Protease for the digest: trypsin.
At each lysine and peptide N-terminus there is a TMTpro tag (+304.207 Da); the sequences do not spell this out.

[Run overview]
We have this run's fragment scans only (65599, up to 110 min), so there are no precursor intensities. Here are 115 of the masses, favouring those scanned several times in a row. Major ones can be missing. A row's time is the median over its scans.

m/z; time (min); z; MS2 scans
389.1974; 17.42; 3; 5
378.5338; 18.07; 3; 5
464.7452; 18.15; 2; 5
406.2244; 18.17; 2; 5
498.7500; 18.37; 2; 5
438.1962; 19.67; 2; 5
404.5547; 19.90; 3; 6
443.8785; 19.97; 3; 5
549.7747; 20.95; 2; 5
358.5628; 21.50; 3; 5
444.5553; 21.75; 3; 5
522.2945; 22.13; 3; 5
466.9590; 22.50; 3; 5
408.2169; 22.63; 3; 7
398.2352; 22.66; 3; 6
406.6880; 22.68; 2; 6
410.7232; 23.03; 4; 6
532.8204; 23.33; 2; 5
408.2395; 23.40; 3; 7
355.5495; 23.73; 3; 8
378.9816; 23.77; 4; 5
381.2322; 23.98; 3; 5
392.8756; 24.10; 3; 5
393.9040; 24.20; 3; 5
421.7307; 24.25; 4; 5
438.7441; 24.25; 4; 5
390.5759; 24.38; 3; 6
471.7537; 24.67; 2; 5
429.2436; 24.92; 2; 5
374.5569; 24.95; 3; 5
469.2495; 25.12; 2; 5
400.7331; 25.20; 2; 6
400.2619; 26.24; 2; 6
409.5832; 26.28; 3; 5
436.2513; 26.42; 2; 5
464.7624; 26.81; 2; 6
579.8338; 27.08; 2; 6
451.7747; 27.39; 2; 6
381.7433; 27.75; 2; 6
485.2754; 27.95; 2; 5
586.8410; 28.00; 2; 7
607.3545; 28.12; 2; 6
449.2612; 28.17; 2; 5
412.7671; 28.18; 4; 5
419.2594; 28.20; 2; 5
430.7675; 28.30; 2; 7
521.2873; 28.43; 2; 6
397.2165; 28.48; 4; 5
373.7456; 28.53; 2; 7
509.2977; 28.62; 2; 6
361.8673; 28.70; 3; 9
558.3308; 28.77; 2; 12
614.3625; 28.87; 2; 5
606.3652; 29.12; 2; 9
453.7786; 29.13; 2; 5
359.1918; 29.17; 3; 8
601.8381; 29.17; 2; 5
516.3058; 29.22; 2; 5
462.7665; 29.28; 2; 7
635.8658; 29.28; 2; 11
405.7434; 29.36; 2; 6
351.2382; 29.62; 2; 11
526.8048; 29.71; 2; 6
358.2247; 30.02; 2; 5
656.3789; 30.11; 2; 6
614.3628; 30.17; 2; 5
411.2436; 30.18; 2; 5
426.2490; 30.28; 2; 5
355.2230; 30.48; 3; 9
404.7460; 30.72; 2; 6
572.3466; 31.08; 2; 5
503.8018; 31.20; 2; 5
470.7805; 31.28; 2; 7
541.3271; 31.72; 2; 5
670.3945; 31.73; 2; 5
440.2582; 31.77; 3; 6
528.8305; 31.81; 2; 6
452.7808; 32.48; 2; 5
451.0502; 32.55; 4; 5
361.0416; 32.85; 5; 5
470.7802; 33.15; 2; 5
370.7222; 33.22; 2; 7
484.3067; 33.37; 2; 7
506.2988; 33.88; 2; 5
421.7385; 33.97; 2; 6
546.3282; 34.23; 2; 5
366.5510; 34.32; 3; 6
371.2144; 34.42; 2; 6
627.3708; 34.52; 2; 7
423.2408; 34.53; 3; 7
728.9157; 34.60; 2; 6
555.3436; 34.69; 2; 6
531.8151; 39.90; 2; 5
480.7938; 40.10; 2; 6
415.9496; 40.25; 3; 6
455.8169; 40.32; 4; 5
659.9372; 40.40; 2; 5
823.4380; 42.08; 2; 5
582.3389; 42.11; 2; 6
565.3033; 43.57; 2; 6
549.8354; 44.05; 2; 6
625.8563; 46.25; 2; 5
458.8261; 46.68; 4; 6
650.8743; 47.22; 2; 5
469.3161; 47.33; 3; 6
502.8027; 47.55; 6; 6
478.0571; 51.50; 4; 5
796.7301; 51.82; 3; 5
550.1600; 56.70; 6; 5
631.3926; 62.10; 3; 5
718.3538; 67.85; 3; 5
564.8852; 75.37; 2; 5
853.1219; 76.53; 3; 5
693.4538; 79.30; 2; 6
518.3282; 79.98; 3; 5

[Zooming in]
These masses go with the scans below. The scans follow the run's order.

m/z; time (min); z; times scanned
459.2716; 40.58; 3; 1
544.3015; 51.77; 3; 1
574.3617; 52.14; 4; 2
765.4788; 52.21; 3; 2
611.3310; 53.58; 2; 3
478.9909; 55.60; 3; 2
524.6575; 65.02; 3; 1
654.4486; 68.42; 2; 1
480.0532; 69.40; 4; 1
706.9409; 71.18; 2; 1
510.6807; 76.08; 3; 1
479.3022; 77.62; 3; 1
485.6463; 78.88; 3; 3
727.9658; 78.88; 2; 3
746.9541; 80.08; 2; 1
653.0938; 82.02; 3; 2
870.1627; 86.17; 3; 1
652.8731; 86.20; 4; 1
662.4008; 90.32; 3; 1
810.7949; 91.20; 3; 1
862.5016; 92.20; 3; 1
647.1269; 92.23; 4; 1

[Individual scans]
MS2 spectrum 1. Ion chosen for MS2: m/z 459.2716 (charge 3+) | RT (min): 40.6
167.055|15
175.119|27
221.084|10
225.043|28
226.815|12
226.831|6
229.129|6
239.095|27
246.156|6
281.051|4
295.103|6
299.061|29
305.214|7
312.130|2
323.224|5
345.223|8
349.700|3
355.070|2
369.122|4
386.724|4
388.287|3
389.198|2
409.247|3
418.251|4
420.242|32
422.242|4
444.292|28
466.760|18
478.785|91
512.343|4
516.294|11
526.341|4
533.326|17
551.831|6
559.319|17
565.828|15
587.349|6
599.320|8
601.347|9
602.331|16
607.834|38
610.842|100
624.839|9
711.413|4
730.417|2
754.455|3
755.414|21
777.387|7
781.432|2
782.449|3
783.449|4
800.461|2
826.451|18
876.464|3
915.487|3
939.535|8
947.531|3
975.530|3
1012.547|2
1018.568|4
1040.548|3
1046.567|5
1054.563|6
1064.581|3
Proposed sequence: DLAGRDVVAR [99%]
Peaks accounted for: y1 175.119; y2-NH3 229.129; y2 246.156; intact tag 305.214; y3 345.223; y6-NH3²⁺ 349.700; y7²⁺ 386.724; b5²⁺ 409.247; b1 420.242; y8²⁺ 422.242; y4 444.292; b6²⁺ 466.760; y9²⁺ 478.785; b7²⁺ 516.294; b2 533.326; y5 559.319; b8²⁺ 565.828; b9²⁺ 601.347; y7-NH3 755.414; b5-NH3 800.461; y8-NH3 826.451; b6-NH3 915.487; y9-NH3 939.535

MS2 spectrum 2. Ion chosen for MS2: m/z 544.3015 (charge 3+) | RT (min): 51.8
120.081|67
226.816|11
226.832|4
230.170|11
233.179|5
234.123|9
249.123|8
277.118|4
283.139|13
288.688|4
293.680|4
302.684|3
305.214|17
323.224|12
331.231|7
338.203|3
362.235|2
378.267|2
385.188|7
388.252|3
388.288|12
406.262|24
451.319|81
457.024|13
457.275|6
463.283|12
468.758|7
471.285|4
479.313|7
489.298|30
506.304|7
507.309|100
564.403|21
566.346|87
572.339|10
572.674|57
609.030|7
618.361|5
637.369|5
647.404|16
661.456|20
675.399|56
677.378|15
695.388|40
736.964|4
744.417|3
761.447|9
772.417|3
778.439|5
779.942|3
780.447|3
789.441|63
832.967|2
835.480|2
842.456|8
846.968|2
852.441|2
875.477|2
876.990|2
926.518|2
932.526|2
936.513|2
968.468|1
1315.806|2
Proposed sequence: TTPANFEDK [99%]
Peaks accounted for: immonium F 120.081; internal FE-CO 249.123; internal FE 277.118; internal PAN 283.139; intact tag 305.214; a1 378.267; b1 406.262; y1 451.319; a2 479.313; b2-H2O 489.298; b2 507.309; y2 566.346; a4 647.404; b4 675.399; y3-H2O 677.378; y3 695.388; a5 761.447; b5-NH3 772.417; b5 789.441; y4 842.456; b6 936.513

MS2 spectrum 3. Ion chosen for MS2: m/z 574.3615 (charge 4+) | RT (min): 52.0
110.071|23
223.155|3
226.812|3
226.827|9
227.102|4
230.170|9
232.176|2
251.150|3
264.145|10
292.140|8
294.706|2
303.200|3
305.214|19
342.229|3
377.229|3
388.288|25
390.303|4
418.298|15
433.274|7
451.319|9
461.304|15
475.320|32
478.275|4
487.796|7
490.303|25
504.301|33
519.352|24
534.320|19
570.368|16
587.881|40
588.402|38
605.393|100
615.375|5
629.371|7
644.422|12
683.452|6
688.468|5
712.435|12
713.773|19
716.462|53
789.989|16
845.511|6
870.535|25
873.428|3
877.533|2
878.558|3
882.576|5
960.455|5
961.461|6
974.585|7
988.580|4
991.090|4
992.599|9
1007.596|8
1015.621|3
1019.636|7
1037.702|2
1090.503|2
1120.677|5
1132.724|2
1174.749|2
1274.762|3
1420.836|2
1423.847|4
Proposed sequence: IGIQPGHIHKPGK [99%]
Peaks accounted for: immonium H 110.071; internal HI-CO 223.155; internal HI 251.150; internal PGH 292.140; y3²⁺ 303.200; intact tag 305.214; a1 390.303; b1 418.298; y1 451.319; b2 475.320; b7²⁺ 504.301; y4²⁺ 519.352; internal HK 570.368; y5²⁺ 587.881; b3 588.402; y3 605.393; b12³⁺ 615.375; b9²⁺ 629.371; y6²⁺ 644.422; internal IHK 683.452; a4 688.468; b4 716.462; y9²⁺ 789.989; b6 870.535; internal PGHIHK 974.585; b7 1007.596; y4 1037.702; b8 1120.677; y5 1174.749

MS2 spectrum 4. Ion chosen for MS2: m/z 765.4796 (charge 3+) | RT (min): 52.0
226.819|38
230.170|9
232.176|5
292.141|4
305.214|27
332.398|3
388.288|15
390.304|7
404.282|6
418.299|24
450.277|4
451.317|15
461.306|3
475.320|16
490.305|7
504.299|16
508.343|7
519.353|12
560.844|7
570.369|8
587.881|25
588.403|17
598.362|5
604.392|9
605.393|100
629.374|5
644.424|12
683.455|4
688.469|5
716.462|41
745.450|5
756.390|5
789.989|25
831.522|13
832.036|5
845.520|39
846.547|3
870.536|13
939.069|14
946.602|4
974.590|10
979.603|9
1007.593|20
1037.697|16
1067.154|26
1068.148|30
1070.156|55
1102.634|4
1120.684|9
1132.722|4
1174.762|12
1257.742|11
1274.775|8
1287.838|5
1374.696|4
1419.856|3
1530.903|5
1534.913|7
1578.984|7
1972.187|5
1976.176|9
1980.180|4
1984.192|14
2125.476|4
Same neutral mass as scan 3, at another charge and at about the same time. The peaks in common include that scan's y1, y3, y4, y4²⁺, y5, y5²⁺, y6²⁺ and y9²⁺.
Proposed sequence: IGIQPGHIHKPGK [99%]
Peaks accounted for: internal PGH 292.141; intact tag 305.214; a1 390.304; b1 418.299; y1 451.317; b2 475.320; b7²⁺ 504.299; y2 508.343; y4²⁺ 519.353; b8²⁺ 560.844; internal HK 570.369; y5²⁺ 587.881; b3 588.403; y3 605.393; b9²⁺ 629.374; y6²⁺ 644.424; internal IHK 683.455; a4 688.469; b4 716.462; y9²⁺ 789.989; b10²⁺ 845.520; b6 870.536; y12²⁺ 939.069; internal PGHIHK 974.590; a7 979.603; b7 1007.593; y4 1037.697; b8 1120.684; y5 1174.762; b9 1257.742; y6 1287.838; y9 1578.984

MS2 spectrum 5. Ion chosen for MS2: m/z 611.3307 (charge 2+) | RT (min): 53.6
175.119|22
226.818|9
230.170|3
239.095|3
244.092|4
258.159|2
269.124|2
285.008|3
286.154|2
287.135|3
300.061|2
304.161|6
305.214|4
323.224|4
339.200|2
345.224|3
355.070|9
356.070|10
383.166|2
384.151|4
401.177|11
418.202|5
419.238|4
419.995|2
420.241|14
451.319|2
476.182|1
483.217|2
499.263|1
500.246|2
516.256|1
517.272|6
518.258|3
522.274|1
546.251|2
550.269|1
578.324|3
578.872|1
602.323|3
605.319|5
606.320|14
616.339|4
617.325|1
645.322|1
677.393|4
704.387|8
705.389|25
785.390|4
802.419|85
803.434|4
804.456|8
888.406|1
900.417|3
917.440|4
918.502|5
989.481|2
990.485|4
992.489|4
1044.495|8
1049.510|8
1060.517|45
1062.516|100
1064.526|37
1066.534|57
Proposed sequence: DWVVNER [99%]
Peaks accounted for: y1 175.119; y2-H2O 286.154; y2-NH3 287.135; y2 304.161; intact tag 305.214; y3-NH3 401.177; y3 418.202; b1 420.241; y4-H2O 499.263; y4-NH3 500.246; y4 517.272; a2 578.324; precursor-H2O²⁺ 602.323; b2 606.320; y5 616.339; a3 677.393; b3 705.389; y6-NH3 785.390; y6 802.419; b4 804.456; b5 918.502

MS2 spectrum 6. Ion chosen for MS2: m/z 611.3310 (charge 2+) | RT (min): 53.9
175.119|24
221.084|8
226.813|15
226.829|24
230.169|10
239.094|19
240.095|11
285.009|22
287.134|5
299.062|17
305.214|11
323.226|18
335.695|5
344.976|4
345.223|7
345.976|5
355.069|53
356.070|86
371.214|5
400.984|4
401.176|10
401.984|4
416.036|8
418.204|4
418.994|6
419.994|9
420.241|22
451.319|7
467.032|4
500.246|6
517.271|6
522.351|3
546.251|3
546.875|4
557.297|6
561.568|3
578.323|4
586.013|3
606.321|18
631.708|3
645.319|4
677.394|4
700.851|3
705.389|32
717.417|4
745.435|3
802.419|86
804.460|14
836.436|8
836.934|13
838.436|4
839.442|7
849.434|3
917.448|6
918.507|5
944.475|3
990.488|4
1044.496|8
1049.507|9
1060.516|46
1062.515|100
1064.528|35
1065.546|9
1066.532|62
The same precursor as scan 5 and at about the same time. Recurring here: scan 5's b2, b3, b4, b5, y1, y3, y4 and y6.
Proposed sequence: DWVVNER [99%]
Peaks accounted for: y1 175.119; y2-NH3 287.134; intact tag 305.214; y3-NH3 401.176; y3 418.204; b1 420.241; y4-NH3 500.246; y4 517.271; a2 578.323; b2 606.321; a3 677.394; b3 705.389; y6 802.419; b4 804.460; b5 918.507

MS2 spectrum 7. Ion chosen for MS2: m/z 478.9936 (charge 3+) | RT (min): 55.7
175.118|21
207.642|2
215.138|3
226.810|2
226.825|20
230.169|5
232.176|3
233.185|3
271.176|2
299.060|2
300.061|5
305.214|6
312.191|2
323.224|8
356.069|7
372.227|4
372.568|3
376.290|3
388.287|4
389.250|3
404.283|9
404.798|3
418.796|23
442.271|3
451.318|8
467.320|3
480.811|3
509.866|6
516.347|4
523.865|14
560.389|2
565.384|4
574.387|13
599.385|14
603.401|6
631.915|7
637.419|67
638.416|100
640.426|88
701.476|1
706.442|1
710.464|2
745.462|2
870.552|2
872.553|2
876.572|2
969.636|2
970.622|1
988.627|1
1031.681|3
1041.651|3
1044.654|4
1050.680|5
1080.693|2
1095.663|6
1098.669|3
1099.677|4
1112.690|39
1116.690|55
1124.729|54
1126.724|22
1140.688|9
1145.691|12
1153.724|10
Proposed sequence: VKPITLR [99%]
Peaks accounted for: y1 175.118; y2-NH3 271.176; intact tag 305.214; y3-NH3 372.227; a1 376.290; y3 389.250; b1 404.283; b2²⁺ 418.796; b3²⁺ 467.320; y6²⁺ 516.347; b4²⁺ 523.865; b5-H2O²⁺ 565.384; b5²⁺ 574.387; y5 599.385; y6 1031.681

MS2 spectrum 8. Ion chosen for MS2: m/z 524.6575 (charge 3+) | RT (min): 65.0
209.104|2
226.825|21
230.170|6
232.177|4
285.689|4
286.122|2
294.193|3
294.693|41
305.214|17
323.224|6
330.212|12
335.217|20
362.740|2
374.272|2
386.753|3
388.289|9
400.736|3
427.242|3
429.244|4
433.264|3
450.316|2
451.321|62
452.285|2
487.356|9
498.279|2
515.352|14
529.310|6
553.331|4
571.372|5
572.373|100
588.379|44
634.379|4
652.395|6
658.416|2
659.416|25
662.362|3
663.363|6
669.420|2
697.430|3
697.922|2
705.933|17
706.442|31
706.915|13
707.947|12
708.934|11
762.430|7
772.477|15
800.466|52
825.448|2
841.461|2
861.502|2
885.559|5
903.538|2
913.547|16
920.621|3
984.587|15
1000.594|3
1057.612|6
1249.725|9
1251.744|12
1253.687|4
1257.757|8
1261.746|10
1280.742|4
Proposed sequence: PLGPMLAHK [99%]
Peaks accounted for: internal AH 209.104; internal GPM 286.122; y2²⁺ 294.693; intact tag 305.214; y3²⁺ 330.212; a1 374.272; y4²⁺ 386.753; y1 451.321; a2 487.356; b2 515.352; y7²⁺ 529.310; b3 572.373; y2 588.379; y3 659.416; b4 669.420; b5 800.466; a6 885.559; y5 903.538; b6 913.547; b7 984.587; y6 1000.594; y7 1057.612

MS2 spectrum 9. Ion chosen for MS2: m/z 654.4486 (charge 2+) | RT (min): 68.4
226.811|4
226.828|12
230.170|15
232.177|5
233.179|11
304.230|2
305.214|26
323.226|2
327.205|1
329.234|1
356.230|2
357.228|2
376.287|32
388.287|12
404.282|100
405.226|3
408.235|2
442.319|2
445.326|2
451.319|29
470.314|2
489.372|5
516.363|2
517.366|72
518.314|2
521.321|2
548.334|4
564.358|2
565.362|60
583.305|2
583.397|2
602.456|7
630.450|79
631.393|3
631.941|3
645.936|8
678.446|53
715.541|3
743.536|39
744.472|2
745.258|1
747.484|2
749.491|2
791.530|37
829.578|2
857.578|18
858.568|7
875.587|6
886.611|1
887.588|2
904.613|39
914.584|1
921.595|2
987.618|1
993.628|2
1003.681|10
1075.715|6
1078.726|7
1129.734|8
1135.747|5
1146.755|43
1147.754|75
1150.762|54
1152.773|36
Proposed sequence: unidentified

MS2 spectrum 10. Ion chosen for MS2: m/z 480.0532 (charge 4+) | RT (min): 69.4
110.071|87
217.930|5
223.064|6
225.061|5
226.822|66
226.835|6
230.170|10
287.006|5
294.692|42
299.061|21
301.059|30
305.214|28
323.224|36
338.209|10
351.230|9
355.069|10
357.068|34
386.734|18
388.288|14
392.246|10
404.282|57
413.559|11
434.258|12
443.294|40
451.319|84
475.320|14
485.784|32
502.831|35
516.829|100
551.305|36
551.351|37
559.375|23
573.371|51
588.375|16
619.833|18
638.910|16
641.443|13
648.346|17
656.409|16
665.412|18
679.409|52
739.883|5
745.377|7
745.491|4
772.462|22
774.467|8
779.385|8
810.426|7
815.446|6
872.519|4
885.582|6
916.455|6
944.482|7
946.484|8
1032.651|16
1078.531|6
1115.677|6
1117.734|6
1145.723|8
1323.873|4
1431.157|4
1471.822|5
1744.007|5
Proposed sequence: RLPTLFIPSHK [99%]
Peaks accounted for: immonium H 110.071; y2²⁺ 294.692; intact tag 305.214; y3²⁺ 338.209; y4²⁺ 386.734; b5²⁺ 443.294; y1 451.319; b6²⁺ 516.829; b7²⁺ 573.371; y2 588.375; b9-H2O²⁺ 656.409; b9²⁺ 665.412; y4 772.462; b5 885.582; b6 1032.651; a7 1117.734; b7 1145.723

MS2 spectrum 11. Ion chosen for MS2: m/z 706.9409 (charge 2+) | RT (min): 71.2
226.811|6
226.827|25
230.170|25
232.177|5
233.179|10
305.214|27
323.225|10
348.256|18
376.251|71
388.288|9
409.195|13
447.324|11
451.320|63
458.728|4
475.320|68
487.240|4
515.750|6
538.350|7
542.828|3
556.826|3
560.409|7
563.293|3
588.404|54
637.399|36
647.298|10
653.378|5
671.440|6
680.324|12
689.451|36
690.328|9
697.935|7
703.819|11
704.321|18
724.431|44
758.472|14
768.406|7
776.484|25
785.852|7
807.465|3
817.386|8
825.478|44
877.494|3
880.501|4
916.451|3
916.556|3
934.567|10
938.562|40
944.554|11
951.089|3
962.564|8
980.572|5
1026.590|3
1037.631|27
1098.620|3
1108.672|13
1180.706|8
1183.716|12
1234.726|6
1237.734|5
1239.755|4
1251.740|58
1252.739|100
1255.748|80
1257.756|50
Proposed sequence: AVLTSWK [99%]
Peaks accounted for: intact tag 305.214; a1 348.256; b1 376.251; a2 447.324; y1 451.320; b2 475.320; a3 560.409; b3 588.404; y2 637.399; b4-H2O 671.440; b4 689.451; precursor-H2O²⁺ 697.935; y3 724.431; b5-H2O 758.472; b5 776.484; y4-H2O 807.465; y4 825.478; a6 934.567; y5 938.562; b6-H2O 944.554; b6 962.564; y6 1037.631

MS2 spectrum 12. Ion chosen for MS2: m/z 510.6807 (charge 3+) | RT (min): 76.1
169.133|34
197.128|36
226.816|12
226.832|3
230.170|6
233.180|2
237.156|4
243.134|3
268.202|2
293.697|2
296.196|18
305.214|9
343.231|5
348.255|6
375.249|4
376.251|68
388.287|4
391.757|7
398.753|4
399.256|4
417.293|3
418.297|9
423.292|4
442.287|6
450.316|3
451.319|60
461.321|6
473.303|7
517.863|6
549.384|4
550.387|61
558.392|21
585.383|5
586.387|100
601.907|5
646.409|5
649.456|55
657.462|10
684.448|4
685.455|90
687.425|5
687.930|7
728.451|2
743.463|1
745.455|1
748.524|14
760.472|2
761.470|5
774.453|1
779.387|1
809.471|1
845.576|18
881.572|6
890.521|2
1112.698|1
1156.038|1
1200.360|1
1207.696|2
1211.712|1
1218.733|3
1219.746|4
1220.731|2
Proposed sequence: APIVPVVVK [80%] / APLVPVVVK [20%]
The I/L forms fit the peaks equally well.
Peaks accounted for (top candidate): internal VP-CO 169.133; internal VP 197.128; internal VPV 296.196; intact tag 305.214; a1 348.255; b1 376.251; y5²⁺ 423.292; y1 451.319; b2 473.303; y2 550.387; a3 558.392; b3 586.387; y3 649.456; a4 657.462; b4 685.455; y4 748.524; y5 845.576; b6 881.572

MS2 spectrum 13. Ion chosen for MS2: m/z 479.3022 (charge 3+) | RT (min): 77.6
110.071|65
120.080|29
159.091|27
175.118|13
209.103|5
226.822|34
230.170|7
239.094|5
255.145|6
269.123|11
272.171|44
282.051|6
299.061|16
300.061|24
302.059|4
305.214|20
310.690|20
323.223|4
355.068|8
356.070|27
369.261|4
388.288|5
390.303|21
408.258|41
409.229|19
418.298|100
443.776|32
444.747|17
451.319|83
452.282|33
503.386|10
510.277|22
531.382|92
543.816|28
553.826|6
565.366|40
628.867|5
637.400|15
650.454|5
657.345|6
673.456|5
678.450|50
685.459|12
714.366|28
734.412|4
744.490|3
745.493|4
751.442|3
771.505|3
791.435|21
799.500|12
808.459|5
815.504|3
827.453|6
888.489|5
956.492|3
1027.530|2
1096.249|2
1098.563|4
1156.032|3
Proposed sequence: LLPGNWK [95%]
Peaks accounted for: immonium W 159.091; internal PGN 269.123; intact tag 305.214; y2-NH3²⁺ 310.690; a1 390.303; b1 418.298; y5-NH3²⁺ 444.747; y1 451.319; a2 503.386; b2 531.382; y2 637.400; b4 685.459; y3-NH3 734.412; y3 751.442; a5 771.505; y4-NH3 791.435; b5 799.500; y4 808.459; y5-NH3 888.489
Likely interfering peptide: FLLHAAELGFTHPR, charge 4, m/z 479.02; its peaks: y1 175.118; y2 272.171; y3 409.229; y4 510.277; b2 565.366; y5 657.345; b3 678.450; y6 714.366; b4 815.504; y7 827.453; y8 956.492; y9 1027.530; y10 1098.563

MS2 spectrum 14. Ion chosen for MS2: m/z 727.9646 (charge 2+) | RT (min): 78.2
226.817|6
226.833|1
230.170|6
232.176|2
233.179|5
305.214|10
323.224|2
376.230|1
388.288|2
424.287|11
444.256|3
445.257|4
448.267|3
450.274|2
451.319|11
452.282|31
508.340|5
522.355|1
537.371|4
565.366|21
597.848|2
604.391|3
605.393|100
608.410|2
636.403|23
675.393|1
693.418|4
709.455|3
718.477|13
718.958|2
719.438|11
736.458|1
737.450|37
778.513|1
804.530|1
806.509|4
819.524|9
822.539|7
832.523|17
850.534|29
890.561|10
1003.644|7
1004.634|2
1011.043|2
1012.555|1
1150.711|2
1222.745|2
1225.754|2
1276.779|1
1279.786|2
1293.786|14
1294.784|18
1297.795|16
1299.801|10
Proposed sequence: FLATLPGK [99%]
Peaks accounted for: intact tag 305.214; a1 424.287; y1 451.319; b1 452.282; y2 508.340; a2 537.371; b2 565.366; y3 605.393; a3 608.410; b3 636.403; a4 709.455; y4 718.477; precursor-H2O²⁺ 718.958; b4 737.450; y5 819.524; a5 822.539; b5-H2O 832.523; b5 850.534; y6 890.561; y7 1003.644

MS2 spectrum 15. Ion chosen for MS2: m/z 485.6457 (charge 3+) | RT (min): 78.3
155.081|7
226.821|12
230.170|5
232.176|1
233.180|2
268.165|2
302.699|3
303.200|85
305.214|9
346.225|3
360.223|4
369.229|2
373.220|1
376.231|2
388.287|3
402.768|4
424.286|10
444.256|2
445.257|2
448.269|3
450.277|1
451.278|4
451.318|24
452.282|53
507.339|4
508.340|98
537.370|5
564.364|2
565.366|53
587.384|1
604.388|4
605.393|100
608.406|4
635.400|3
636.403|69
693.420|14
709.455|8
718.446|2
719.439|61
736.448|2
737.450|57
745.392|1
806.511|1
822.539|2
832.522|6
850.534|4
The same neutral mass as scan 14, at another charge and at about the same time. Shared peaks include scan 14's b1, b2, b3, b4, b5, y1, y2 and y3.
Proposed sequence: FLATLPGK [99%]
Peaks accounted for: internal PG 155.081; internal LPG 268.165; y3²⁺ 303.200; intact tag 305.214; a1 424.286; y1 451.318; b1 452.282; y2 508.340; a2 537.370; b2 565.366; y3-H2O 587.384; y3 605.393; a3 608.406; b3 636.403; a4 709.455; b4-H2O 719.439; b4 737.450; a5 822.539; b5-H2O 832.522; b5 850.534

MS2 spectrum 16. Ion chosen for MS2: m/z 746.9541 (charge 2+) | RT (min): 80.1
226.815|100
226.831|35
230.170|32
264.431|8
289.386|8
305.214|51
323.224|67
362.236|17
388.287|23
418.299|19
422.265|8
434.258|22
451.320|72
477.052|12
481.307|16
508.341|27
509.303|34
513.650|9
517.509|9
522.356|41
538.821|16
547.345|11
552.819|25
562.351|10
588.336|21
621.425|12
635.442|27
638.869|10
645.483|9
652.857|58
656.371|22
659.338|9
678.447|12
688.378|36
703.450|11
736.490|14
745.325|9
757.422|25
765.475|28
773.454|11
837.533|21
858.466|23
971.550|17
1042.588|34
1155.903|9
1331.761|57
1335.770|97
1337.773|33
Proposed sequence: GFFTTLAK [99%]
Peaks accounted for: intact tag 305.214; b1 362.236; y1 451.320; a2 481.307; b2 509.303; y2 522.356; y3 635.442; b3 656.371; y4 736.490; b4 757.422; y5 837.533; b5 858.466; b6 971.550; b7 1042.588

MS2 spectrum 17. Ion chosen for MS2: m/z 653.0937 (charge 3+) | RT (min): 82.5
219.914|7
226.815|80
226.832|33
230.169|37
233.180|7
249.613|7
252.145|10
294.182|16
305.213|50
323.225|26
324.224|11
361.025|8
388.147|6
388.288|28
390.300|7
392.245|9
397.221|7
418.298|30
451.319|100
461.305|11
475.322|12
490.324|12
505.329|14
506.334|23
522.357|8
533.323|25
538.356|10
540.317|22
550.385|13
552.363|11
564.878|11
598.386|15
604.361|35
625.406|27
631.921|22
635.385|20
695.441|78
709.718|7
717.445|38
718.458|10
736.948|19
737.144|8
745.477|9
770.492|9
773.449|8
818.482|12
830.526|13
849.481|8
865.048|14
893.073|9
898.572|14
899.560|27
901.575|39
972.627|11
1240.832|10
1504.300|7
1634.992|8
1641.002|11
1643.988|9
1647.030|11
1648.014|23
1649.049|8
Proposed sequence: IDAIIKPFK [99%]
Peaks accounted for: intact tag 305.213; a1 390.300; b1 418.298; y1 451.319; a2 505.329; b2 533.323; y2 598.386; b3 604.361; b6²⁺ 631.921; y3 695.441; b4 717.445; b8-NH3²⁺ 745.477; y8²⁺ 770.492; b5 830.526; y5 1240.832

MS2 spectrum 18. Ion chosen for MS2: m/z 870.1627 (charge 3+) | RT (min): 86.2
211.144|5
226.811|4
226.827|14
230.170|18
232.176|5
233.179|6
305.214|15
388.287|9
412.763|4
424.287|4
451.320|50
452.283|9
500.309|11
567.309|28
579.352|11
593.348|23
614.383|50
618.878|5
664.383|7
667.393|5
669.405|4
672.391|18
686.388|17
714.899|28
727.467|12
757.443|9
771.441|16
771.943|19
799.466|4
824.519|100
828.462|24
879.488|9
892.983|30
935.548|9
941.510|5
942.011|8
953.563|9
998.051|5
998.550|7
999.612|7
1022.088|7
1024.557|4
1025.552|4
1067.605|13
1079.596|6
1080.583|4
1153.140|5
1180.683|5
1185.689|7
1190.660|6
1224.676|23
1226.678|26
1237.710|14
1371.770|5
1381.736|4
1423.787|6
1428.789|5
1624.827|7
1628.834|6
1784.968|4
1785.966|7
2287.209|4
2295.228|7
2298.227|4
Proposed sequence: FDKWWGLNEPLYK [99%]
Peaks accounted for: internal PL 211.144; intact tag 305.214; y4²⁺ 412.763; a1 424.287; y1 451.320; b1 452.283; b3²⁺ 500.309; b2 567.309; b4²⁺ 593.348; y2 614.383; b5²⁺ 686.388; b6²⁺ 714.899; y3 727.467; b7²⁺ 771.441; b7²⁺+i 771.943; y4 824.519; b8²⁺ 828.462; b9²⁺ 892.983; y5-H2O 935.548; b10²⁺ 941.510; b10²⁺+i 942.011; y5 953.563; b11²⁺ 998.051; b11²⁺+i 998.550; b3 999.612; y6 1067.605; y7 1180.683; b4 1185.689; y8 1237.710; b5 1371.770; y9 1423.787; b6 1428.789; b9 1784.968; b9+i 1785.966

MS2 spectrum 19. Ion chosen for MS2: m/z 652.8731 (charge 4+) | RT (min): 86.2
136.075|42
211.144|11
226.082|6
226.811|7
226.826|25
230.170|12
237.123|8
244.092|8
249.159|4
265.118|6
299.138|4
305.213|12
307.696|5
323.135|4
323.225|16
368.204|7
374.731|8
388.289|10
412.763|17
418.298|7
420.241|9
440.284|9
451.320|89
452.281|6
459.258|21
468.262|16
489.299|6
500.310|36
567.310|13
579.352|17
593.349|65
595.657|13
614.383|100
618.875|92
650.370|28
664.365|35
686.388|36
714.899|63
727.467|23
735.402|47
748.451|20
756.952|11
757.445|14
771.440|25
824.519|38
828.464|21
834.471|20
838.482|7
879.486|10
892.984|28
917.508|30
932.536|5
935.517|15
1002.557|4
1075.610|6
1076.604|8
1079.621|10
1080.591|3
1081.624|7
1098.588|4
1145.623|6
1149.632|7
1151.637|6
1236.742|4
Same neutral mass as scan 18, at another charge and at about the same time. The peaks in common include scan 18's b7²⁺, b8²⁺, b9²⁺, y1, y2, y3, y4 and y4²⁺.
Proposed sequence: FDKWWGLNEPLYK [99%]
Peaks accounted for: immonium Y 136.075; internal PL 211.144; internal NE-H2O 226.082; internal NE 244.092; intact tag 305.213; y2²⁺ 307.696; y4²⁺ 412.763; y1 451.320; b1 452.281; b3²⁺ 500.310; b2 567.310; b4²⁺ 593.349; y2 614.383; b5²⁺ 686.388; b6²⁺ 714.899; y3 727.467; b7²⁺ 771.440; y4 824.519; b8²⁺ 828.464; b9²⁺ 892.984

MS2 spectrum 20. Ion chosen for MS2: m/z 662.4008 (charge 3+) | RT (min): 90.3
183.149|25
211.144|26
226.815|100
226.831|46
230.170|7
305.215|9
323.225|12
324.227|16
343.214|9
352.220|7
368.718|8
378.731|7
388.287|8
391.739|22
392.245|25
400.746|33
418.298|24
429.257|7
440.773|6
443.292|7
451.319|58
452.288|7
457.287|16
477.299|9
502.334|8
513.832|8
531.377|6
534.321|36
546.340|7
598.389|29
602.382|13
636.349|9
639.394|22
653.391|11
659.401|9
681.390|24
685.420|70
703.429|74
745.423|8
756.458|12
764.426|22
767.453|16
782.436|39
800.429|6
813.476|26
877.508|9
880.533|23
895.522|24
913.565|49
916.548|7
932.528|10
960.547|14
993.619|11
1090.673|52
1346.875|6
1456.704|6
Proposed sequence: TAGFTLPLLQHLITR [99%]
Peaks accounted for: intact tag 305.215; internal LPL 324.227; y7²⁺ 440.773; internal PLLQ 452.288; b2 477.299; y4 502.334; b3 534.321; y10²⁺ 602.382; y5 639.394; a4 653.391; b4 681.390; b5-H2O 764.426; y6 767.453; b5 782.436; b6-H2O 877.508; y7 880.533; b6 895.522; y8 993.619; y9 1090.673
Likely interfering peptide: SPLTPIIFGASFK, charge 3, m/z 662.74; its peaks: y1 451.319; y2 598.389; y3 685.420; b4 703.429; y4 756.458; y5 813.476; b6 913.565; y6 960.547

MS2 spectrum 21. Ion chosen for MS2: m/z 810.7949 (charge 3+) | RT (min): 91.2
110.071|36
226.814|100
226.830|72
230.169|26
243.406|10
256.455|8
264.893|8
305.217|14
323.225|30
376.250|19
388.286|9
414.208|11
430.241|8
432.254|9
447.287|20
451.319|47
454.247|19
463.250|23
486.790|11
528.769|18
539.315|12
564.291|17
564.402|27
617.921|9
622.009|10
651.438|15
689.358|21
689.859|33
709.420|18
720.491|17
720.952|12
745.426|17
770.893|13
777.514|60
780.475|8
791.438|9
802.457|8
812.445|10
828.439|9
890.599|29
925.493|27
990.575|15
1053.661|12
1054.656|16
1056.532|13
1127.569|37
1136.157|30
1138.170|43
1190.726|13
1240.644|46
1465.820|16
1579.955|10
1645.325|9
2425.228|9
Proposed sequence: YAGLSEMALHYIGGVLK [98%]
Peaks accounted for: immonium H 110.071; intact tag 305.217; y1 451.319; b2 539.315; y2 564.402; b10²⁺ 689.358; b10²⁺+i 689.859; b4 709.420; y4 720.491; b11²⁺ 770.893; y5 777.514; y6 890.599; b6 925.493; y7 1053.661; b7 1056.532; b8 1127.569; y8 1190.726; b9 1240.644

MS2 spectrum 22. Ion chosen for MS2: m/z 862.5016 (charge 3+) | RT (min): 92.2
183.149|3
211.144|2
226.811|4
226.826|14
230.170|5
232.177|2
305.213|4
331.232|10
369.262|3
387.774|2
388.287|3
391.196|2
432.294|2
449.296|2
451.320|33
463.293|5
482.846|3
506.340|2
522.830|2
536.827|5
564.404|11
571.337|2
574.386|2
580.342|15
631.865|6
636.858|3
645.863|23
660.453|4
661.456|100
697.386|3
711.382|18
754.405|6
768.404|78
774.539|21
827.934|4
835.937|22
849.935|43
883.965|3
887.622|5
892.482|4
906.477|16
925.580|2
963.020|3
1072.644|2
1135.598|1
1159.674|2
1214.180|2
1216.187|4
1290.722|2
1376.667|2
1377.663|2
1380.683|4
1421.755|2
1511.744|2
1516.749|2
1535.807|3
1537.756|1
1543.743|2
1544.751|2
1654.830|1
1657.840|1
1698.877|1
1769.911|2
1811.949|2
Proposed sequence: KGMFSMMNYLLPLK [99%]
Peaks accounted for: internal LP-CO 183.149; internal LP 211.144; intact tag 305.213; y3²⁺ 331.232; b1²⁺ 369.262; y4²⁺ 387.774; internal NYL 391.196; y1 451.320; b3²⁺ 463.293; b4²⁺ 536.827; y2 564.404; b5-H2O²⁺ 571.337; b5²⁺ 580.342; b6-H2O²⁺ 636.858; b6²⁺ 645.863; y3 661.456; b7²⁺ 711.382; b8²⁺ 768.404; y4 774.539; b9²⁺ 849.935; y5 887.622; b10²⁺ 906.477; b3 925.580; b11²⁺ 963.020; b4 1072.644; b5 1159.674; b6 1290.722; b7 1421.755; b8 1535.807; b9 1698.877; b10 1811.949

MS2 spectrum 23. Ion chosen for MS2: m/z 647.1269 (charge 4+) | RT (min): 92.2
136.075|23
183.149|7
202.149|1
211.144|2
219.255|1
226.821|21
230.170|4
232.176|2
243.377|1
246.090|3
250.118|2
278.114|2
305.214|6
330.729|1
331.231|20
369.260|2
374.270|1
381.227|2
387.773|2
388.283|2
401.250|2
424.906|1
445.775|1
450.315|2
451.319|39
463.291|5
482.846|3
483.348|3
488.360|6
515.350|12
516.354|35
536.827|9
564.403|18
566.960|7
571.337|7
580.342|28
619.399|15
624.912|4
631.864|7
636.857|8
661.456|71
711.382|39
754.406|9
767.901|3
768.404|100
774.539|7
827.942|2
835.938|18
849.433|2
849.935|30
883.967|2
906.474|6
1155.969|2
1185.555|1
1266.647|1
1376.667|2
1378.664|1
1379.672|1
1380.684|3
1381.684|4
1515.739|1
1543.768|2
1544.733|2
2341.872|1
Same neutral mass as scan 22, in a different charge state and at about the same time. Recurring here: scan 22's b9²⁺, b10²⁺, y1, y2, y3, y3²⁺, y4 and y4²⁺.
Proposed sequence: KGMFSMMNYLLPLK [99%]
Peaks accounted for: immonium Y 136.075; internal LP-CO 183.149; internal LP 211.144; internal MN 246.090; internal NY-CO 250.118; internal NY 278.114; intact tag 305.214; y3²⁺ 331.231; b1²⁺ 369.260; y4²⁺ 387.773; y1 451.319; b3²⁺ 463.291; b4²⁺ 536.827; y2 564.403; b5-H2O²⁺ 571.337; b5²⁺ 580.342; b6-H2O²⁺ 636.857; y3 661.456; b7²⁺ 711.382; b8²⁺ 768.404; y4 774.539; b9²⁺ 849.935; b10²⁺ 906.474

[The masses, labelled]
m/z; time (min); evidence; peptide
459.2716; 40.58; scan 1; DLAGRDVVAR
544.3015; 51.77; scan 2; TTPANFEDK
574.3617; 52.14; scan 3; IGIQPGHIHKPGK
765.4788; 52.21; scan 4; IGIQPGHIHKPGK
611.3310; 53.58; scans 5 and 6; DWVVNER
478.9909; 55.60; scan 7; VKPITLR
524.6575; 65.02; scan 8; PLGPMLAHK
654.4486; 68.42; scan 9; unlabelled
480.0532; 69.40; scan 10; RLPTLFIPSHK
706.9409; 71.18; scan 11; AVLTSWK
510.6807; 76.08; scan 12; APIVPVVVK (I or L uncertain)
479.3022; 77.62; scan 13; LLPGNWK
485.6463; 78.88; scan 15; FLATLPGK
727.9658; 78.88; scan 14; FLATLPGK
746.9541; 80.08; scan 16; GFFTTLAK
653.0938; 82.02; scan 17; IDAIIKPFK
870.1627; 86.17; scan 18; FDKWWGLNEPLYK
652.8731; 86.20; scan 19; FDKWWGLNEPLYK
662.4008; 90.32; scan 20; TAGFTLPLLQHLITR
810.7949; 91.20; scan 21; YAGLSEMALHYIGGVLK
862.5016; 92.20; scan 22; KGMFSMMNYLLPLK
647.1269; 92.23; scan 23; KGMFSMMNYLLPLK